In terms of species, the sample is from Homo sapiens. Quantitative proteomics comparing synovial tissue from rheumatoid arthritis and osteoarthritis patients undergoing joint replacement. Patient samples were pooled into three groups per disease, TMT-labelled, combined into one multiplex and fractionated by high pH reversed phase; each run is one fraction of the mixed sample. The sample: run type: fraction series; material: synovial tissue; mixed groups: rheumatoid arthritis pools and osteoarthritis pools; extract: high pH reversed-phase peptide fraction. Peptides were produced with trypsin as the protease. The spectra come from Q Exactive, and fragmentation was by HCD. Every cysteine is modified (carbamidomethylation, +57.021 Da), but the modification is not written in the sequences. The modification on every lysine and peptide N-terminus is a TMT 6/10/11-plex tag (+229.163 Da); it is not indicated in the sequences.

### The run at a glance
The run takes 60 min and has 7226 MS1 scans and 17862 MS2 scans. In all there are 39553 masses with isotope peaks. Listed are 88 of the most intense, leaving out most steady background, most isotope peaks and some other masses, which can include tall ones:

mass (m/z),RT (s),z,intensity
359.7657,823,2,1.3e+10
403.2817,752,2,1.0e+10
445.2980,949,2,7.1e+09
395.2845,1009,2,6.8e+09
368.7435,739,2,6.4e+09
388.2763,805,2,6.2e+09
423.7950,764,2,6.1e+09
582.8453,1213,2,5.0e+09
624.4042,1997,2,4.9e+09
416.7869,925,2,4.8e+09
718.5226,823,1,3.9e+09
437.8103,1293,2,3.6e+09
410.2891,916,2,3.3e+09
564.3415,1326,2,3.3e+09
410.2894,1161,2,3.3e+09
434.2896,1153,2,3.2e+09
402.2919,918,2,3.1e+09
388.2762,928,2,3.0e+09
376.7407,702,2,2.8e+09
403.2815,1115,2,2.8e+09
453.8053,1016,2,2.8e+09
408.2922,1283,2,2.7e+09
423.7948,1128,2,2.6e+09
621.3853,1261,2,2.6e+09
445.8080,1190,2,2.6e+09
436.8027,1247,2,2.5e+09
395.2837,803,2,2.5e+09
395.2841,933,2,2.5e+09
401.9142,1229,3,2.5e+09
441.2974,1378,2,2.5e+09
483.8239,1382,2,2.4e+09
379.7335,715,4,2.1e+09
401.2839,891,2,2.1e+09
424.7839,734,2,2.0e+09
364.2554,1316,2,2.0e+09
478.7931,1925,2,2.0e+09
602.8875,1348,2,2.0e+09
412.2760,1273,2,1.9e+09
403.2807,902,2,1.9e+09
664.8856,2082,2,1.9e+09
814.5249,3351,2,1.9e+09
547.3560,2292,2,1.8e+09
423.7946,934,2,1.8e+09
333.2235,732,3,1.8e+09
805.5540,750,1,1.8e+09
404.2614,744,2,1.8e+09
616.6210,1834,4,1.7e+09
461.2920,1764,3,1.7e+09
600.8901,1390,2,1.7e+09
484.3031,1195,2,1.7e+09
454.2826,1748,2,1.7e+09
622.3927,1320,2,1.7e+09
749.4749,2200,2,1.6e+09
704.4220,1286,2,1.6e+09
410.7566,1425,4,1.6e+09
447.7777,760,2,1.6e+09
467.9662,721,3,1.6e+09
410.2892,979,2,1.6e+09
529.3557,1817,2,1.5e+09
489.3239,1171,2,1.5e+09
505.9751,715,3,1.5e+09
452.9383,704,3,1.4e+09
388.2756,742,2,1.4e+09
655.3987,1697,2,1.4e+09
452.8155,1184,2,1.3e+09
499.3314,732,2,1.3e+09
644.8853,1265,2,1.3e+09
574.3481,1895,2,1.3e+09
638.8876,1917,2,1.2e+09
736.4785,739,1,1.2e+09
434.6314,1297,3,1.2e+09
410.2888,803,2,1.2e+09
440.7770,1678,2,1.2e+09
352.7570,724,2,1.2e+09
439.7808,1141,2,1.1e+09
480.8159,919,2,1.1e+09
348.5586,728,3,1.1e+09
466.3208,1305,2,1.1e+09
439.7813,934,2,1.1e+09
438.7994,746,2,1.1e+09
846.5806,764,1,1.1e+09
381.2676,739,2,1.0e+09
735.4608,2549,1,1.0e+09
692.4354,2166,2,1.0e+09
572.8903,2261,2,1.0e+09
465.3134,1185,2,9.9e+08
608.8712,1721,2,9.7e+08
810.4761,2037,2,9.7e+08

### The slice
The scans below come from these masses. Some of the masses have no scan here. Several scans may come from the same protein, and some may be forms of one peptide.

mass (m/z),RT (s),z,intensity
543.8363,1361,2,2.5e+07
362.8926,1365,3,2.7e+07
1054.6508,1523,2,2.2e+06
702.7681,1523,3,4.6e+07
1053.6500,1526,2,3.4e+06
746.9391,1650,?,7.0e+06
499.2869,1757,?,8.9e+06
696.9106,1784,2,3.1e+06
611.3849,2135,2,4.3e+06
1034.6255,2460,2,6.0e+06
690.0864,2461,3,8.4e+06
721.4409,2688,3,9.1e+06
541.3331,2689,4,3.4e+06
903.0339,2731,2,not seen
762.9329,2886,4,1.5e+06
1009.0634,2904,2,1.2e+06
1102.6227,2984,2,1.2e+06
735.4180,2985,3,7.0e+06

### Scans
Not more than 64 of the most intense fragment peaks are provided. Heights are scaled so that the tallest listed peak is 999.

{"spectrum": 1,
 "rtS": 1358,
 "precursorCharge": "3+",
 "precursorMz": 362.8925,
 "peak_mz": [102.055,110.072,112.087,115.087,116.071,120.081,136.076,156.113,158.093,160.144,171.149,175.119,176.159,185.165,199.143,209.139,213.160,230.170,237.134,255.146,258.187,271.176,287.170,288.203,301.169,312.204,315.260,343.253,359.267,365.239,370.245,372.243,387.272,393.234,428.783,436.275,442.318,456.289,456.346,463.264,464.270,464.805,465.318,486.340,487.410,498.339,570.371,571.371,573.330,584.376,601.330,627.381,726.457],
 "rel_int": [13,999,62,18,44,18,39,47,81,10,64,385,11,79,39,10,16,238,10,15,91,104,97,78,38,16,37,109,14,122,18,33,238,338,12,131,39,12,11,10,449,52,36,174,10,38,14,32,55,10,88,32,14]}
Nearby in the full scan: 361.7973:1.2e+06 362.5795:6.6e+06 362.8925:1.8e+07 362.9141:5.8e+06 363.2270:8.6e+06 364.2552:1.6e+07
Putative peptide: YAHVVLR (prob. 99%)
From: Small ribosomal subunit protein uS13 (RPS18, P62269)
Peaks accounted for: 110.07 [Imm-H] | 112.09 [Imm-R-17] | 136.08 [Imm-Y] | 158.09 [y1-17] | 171.15 [VV-28 internal] | 175.12 [y1] | 185.17 [VL-28 internal] | 199.14 [VV internal] | 209.14 [HV-28 internal] | 213.16 [VL internal] | 230.17 [cleaved tag] | 237.13 [HV internal] | 271.18 [y2-17] | 288.20 [y2] | 301.17 [b3^2+] | 312.20 [y5^2+] | 365.24 [a1] | 370.25 [y3-17] | 387.27 [y3] | 393.23 [b1] | 436.28 [a2] | 464.27 [b2] | 486.34 [y4] | 573.33 [a3] | 601.33 [b3]

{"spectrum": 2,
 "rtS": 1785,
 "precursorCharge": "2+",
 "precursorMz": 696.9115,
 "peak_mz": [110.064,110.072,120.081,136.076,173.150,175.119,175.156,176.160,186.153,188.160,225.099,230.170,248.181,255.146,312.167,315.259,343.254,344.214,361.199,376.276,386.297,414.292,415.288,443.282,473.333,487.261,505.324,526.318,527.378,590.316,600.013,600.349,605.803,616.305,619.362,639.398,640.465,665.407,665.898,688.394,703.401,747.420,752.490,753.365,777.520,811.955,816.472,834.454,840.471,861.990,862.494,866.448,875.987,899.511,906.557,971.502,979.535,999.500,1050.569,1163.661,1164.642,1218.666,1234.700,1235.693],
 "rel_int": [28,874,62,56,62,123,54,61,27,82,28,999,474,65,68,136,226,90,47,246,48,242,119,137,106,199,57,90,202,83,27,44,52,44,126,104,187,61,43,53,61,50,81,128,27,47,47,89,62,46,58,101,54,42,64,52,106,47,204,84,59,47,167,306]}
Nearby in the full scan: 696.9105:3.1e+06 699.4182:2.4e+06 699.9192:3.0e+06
Putative peptide: LALLHEGTGPR (prob. 99%)
From: Structural maintenance of chromosomes protein 3 (SMC3, Q9UQE7)
Peaks accounted for: 110.07 [Imm-H] | 175.12 [y1] | 230.17 [cleaved tag] | 255.15 [y2-17] | 312.17 [y3-17] | 315.26 [a1] | 343.25 [b1] | 386.30 [a2] | 414.29 [b2] | 487.26 [y5] | 527.38 [b3] | 616.31 [y6] | 640.47 [b4] | 688.39 [precursor-17^2+] | 753.37 [y7] | 777.52 [b5] | 866.45 [y8] | 906.56 [b6] | 979.54 [y9] | 1050.57 [y10]

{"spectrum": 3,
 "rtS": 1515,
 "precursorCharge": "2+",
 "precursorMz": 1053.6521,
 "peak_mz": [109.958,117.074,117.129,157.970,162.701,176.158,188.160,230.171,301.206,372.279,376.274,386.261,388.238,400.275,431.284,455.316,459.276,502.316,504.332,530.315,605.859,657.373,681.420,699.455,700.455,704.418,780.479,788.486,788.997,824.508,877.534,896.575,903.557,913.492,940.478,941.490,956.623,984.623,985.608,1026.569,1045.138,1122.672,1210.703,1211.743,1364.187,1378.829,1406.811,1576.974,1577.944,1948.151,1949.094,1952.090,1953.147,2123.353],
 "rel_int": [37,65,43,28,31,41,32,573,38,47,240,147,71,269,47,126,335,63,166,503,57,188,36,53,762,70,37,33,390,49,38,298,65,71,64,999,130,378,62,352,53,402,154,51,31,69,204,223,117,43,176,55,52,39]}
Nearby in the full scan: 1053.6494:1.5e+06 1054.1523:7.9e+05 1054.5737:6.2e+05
Putative peptide: ASAAPKPEPVPVQK (prob. 99%)
From: PDZ and LIM domain protein 5 (PDLIM5, Q96HC4)
Peaks accounted for: 230.17 [cleaved tag] | 301.21 [b1] | 376.27 [y1] | 388.24 [b2] | 431.28 [a3] | 455.32 [PK internal] | 459.28 [b3] | 502.32 [a4] | 504.33 [y2] | 530.32 [b4] | 605.86 [b8^2+] | 700.46 [y4] | 780.48 [y10-17^2+] | 789.00 [y10^2+] | 824.51 [y11^2+] | 877.53 [PKPEPV internal] | 896.58 [y6] | 903.56 [y13^2+] | 956.62 [a6] | 984.62 [b6] | 1045.14 [precursor-17^2+] | 1122.67 [y8] | 1210.70 [b8] | 1576.97 [y10]

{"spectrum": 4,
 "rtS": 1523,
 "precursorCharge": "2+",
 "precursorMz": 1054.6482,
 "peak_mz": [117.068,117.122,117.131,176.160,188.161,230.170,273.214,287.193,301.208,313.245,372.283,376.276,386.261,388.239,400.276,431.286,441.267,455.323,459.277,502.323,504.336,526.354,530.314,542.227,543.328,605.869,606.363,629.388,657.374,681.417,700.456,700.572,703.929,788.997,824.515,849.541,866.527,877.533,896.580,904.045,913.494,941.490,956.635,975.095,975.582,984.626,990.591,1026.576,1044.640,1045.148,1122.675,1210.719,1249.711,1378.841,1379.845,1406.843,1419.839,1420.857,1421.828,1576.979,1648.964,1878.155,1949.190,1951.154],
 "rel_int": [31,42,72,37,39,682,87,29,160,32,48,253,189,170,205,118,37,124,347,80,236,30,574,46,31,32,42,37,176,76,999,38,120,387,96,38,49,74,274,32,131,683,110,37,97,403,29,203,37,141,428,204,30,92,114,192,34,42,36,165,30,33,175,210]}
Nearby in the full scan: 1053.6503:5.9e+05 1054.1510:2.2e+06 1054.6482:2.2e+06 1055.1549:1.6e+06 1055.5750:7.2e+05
Putative peptide: ASAAPKPEPVPVQK at M+2 (prob. 99%)
From: PDZ and LIM domain protein 5 (PDLIM5, Q96HC4)
Peaks accounted for: 230.17 [cleaved tag] | 273.21 [a1] | 301.21 [b1] | 376.28 [y1] | 388.24 [b2] | 431.29 [a3] | 441.27 [b3-18] | 459.28 [b3] | 502.32 [a4] | 504.34 [y2] | 526.35 [APK internal] | 530.31 [b4] | 605.87 [b8^2+] | 681.42 [PKPE internal] | 700.46 [y4] | 703.93 [b10^2+] | 789.00 [y10^2+] | 824.52 [y11^2+] | 877.53 [PKPEPV internal] | 896.58 [y6] | 956.64 [a6] | 984.63 [b6] | 1044.64 [precursor-18^2+] | 1045.15 [precursor-18^2+ 13C] | 1122.68 [y8] | 1210.72 [b8] | 1378.84 [a10] | 1379.85 [a10 13C] | 1406.84 [b10] | 1576.98 [y10]

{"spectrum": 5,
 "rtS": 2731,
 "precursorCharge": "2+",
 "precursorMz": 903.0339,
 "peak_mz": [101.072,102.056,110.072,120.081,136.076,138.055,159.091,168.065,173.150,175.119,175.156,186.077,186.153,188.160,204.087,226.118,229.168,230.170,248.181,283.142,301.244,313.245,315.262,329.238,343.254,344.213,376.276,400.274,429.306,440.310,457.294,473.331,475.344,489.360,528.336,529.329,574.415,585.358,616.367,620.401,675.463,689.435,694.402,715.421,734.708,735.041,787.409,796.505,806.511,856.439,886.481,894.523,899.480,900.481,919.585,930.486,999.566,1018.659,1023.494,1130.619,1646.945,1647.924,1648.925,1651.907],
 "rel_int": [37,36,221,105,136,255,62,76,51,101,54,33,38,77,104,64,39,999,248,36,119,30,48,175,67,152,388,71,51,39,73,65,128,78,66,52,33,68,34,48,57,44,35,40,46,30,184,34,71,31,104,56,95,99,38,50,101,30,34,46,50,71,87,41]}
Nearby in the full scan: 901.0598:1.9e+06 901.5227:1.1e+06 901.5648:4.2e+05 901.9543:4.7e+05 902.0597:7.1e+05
Putative peptide: NLQSDVLMTVVK (prob. 99%)
From: ATP-dependent DNA/RNA helicase DHX36 (DHX36, Q9H2U1)
Peaks accounted for: 101.07 [Imm-Q] | 230.17 [cleaved tag] | 344.21 [b1] | 376.28 [y1] | 429.31 [a2] | 457.29 [b2] | 475.34 [y2] | 574.42 [y3] | 585.36 [b3] | 675.46 [y4] | 787.41 [b5] | 806.51 [y5] | 886.48 [b6] | 894.52 [precursor-17^2+] | 919.59 [y6] | 999.57 [b7] | 1018.66 [y7] | 1130.62 [b8]

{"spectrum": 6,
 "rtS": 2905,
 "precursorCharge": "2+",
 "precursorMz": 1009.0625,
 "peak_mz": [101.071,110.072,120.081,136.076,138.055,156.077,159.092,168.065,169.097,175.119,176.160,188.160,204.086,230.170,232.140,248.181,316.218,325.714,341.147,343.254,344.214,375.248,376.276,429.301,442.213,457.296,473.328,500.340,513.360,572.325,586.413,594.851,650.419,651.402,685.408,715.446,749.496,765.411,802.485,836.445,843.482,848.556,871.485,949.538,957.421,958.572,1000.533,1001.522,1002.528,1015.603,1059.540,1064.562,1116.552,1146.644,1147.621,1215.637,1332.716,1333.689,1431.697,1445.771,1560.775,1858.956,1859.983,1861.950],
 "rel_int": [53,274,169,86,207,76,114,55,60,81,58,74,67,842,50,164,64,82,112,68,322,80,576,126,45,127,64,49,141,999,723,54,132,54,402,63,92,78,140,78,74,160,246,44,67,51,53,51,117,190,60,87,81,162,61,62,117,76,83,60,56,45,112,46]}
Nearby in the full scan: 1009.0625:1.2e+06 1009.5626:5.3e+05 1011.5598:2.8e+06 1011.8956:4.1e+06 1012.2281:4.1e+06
Putative peptide: NIDIWMGGVSEPLK (prob. 99%)
From: Myeloperoxidase (MPO, P05164)
Peaks accounted for: 159.09 [Imm-W] | 230.17 [cleaved tag] | 316.22 [a1] | 344.21 [b1] | 376.28 [y1] | 429.30 [a2] | 457.30 [b2] | 572.33 [b3] | 586.41 [y3] | 685.41 [b4] | 715.45 [y4] | 802.49 [y5] | 871.49 [b5] | 958.57 [y7] | 1000.53 [precursor-17^2+] | 1002.53 [b6] | 1015.60 [y8] | 1059.54 [b7] | 1116.55 [b8] | 1146.64 [y9] | 1215.64 [b9] | 1332.72 [y10] | 1431.70 [b11]

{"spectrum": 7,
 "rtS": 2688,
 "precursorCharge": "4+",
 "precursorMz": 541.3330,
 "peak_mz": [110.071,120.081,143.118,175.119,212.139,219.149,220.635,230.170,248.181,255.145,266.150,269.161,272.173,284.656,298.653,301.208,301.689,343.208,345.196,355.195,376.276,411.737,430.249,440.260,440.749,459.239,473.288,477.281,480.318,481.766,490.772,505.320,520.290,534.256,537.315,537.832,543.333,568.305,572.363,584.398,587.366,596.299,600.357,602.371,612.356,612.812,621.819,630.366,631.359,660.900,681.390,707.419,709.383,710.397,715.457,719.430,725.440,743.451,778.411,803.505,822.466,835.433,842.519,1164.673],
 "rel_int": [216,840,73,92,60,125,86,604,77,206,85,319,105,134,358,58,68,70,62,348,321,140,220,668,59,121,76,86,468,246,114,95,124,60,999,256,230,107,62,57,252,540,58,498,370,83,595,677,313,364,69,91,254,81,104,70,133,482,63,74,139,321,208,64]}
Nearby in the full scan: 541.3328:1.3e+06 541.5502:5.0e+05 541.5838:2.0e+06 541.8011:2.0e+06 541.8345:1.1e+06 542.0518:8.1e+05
Putative peptide: AELSLVFVDKPEK (prob. 99%)
From: Long-chain-fatty-acid--CoA ligase 1 (ACSL1, P33121)
Peaks accounted for: 120.08 [Imm-F] | 230.17 [cleaved tag] | 301.21 [b1] | 301.69 [y3^2+] | 376.28 [y1] | 430.25 [b2] | 480.32 [y4^2+] | 505.32 [y2] | 537.83 [y5^2+] | 543.33 [b3] | 572.36 [VDK internal] | 587.37 [y6^2+] | 602.37 [y3] | 612.36 [b4-18] | 630.37 [b4] | 660.90 [y7^2+] | 715.46 [a5] | 719.43 [FVDK internal] | 725.44 [b5-18] | 743.45 [b5] | 842.52 [b6]

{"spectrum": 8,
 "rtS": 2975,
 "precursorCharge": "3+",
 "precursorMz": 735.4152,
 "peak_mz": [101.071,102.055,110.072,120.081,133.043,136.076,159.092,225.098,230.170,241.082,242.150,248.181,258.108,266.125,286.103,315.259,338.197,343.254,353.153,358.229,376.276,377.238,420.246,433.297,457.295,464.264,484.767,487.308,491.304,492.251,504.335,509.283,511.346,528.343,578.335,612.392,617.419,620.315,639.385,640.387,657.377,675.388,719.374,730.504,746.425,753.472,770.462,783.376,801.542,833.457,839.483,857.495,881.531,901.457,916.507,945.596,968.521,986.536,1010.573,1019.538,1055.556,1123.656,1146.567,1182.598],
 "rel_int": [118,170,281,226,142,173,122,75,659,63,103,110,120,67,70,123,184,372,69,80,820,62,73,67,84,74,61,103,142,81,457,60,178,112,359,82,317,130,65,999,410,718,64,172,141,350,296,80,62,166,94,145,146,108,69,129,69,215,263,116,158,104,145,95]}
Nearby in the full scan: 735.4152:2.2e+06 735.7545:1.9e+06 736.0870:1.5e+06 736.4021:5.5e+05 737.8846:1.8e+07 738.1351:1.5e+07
Putative peptide: QVAELSECIGSALIQK (prob. 99%)
From: Long-chain-fatty-acid--CoA ligase 1 (ACSL1, P33121)
Peaks accounted for: 101.07 [Imm-Q] | 102.06 [Imm-E] | 133.04 [Imm-C(cam)] | 230.17 [cleaved tag] | 358.23 [b1] | 376.28 [y1] | 457.30 [b2] | 487.31 [y2-17] | 504.34 [y2] | 617.42 [y3] | 657.38 [b4] | 730.50 [y4] | 770.46 [b5] | 801.54 [y5] | 839.48 [b6-18] | 857.50 [b6] | 945.60 [y7] | 968.52 [b7-18] | 986.54 [b7] | 1146.57 [b8]

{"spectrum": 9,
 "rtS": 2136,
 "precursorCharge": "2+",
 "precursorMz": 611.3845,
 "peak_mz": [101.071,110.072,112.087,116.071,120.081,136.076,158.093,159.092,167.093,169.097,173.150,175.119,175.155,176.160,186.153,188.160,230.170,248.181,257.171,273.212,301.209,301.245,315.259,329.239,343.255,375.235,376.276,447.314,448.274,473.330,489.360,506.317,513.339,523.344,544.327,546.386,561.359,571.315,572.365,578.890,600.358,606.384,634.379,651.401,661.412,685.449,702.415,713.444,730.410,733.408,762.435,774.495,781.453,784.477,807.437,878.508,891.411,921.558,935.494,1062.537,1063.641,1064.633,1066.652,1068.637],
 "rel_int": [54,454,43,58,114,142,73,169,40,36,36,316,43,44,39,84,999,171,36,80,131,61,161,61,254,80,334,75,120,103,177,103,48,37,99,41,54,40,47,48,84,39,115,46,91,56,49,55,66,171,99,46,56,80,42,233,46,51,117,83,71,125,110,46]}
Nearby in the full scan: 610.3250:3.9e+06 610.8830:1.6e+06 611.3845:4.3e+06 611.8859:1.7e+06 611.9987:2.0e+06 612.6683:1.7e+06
Putative peptide: AFAVDIK (prob. 75%) or something unlisted (prob. 25%)
From: SH2 domain-containing adapter protein F (SHF, Q7M4L6), if the peptide is right
Peaks accounted for: 120.08 [Imm-F] | 230.17 [cleaved tag] | 273.21 [a1] | 301.21 [b1] | 376.28 [y1] | 448.27 [b2] | 489.36 [y2] | 685.45 [y4-18] | 733.41 [b5] | 774.50 [y5] | 921.56 [y6]

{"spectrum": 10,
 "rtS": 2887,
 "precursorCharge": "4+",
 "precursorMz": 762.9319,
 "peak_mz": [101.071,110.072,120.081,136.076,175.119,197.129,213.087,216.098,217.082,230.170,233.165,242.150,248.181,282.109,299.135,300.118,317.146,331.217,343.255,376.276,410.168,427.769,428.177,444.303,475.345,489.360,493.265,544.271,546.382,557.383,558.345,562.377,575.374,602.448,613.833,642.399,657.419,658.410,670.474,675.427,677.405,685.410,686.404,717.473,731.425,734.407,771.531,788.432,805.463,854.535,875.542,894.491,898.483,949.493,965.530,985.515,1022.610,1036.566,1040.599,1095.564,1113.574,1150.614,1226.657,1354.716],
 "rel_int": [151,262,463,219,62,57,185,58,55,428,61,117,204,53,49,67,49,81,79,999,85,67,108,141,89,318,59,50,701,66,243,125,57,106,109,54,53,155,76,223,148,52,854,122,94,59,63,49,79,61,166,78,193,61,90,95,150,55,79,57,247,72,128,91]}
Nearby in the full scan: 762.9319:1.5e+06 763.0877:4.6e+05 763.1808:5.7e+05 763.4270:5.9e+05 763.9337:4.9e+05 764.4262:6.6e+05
Putative peptide: IITITGTQDQIQNAQYLLQN[Deamidated]SVK (prob. 90%)
From: Heterogeneous nuclear ribonucleoprotein K (HNRNPK, P61978)
Peaks accounted for: 101.07 [Imm-Q] | 136.08 [Imm-Y] | 230.17 [cleaved tag] | 343.26 [b1] | 376.28 [y1] | 475.35 [y2] | 557.38 [b3] | 562.38 [y3] | 670.47 [b4] | 677.41 [y4] | 788.43 [y5-17] | 805.46 [y5]

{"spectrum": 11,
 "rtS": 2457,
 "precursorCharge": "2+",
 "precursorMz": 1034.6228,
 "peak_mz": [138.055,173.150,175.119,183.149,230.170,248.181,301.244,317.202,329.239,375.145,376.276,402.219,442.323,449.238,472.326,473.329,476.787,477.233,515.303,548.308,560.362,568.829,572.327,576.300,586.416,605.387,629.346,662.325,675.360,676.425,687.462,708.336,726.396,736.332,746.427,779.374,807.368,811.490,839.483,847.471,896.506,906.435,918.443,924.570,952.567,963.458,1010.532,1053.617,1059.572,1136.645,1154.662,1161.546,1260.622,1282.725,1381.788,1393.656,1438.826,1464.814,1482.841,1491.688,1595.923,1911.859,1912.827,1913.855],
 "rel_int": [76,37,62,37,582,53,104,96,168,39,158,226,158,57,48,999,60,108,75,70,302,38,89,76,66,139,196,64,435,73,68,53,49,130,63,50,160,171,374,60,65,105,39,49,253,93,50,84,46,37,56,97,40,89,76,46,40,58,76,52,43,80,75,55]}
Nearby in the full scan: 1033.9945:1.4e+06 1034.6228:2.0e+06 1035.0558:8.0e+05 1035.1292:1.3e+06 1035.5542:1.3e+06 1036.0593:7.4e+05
Putative peptide: GDLGGPIITTQVTIPK (prob. 99%)
From: Heterogeneous nuclear ribonucleoprotein K (HNRNPK, P61978)
Peaks accounted for: 230.17 [cleaved tag] | 376.28 [y1] | 402.22 [b2] | 473.33 [y2] | 515.30 [b3] | 572.33 [b4] | 586.42 [y3] | 629.35 [b5] | 687.46 [y4] | 726.40 [b6] | 811.49 [a7] | 839.48 [b7] | 924.57 [a8] | 952.57 [b8] | 1053.62 [b9] | 1136.65 [b10-18] | 1154.66 [b10] | 1282.73 [b11] | 1381.79 [b12] | 1482.84 [b13] | 1595.92 [b14]

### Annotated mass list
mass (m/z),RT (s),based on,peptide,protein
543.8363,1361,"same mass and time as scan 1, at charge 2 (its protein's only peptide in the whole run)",YAHVVLR,RPS18 (rests on one peptide)
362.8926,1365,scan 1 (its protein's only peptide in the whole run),YAHVVLR,RPS18 (rests on one peptide)
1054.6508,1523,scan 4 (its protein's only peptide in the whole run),ASAAPKPEPVPVQK at M+2,PDLIM5 (rests on one peptide)
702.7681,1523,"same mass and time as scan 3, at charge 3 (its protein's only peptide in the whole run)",ASAAPKPEPVPVQK,PDLIM5 (rests on one peptide)
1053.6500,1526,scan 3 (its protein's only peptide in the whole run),ASAAPKPEPVPVQK,PDLIM5 (rests on one peptide)
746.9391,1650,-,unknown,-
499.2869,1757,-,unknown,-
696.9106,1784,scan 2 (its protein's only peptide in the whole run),LALLHEGTGPR,SMC3 (rests on one peptide)
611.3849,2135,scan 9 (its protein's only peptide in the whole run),AFAVDIK (uncertain),"SHF, if the peptide is right (rests on one peptide)"
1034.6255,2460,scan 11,GDLGGPIITTQVTIPK,HNRNPK
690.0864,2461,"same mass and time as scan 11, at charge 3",GDLGGPIITTQVTIPK,HNRNPK
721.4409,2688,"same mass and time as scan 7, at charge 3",AELSLVFVDKPEK,ACSL1
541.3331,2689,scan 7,AELSLVFVDKPEK,ACSL1
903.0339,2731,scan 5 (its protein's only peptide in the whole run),NLQSDVLMTVVK,DHX36 (rests on one peptide)
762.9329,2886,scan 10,IITITGTQDQIQNAQYLLQN[Deamidated]SVK,HNRNPK
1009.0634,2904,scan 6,NIDIWMGGVSEPLK,MPO
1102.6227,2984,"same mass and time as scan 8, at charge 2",QVAELSECIGSALIQK,ACSL1
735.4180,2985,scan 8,QVAELSECIGSALIQK,ACSL1

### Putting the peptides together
- Scans 7 and 8: 2 peptides of Long-chain-fatty-acid--CoA ligase 1 (ACSL1, P33121). These scans cover residues 125-140 and 193-205 of its 698 residues.
- Scans 10 and 11: 2 peptides of Heterogeneous nuclear ribonucleoprotein K (HNRNPK, P61978). These scans cover residues 381-396 and 434-456 of its 463 residues.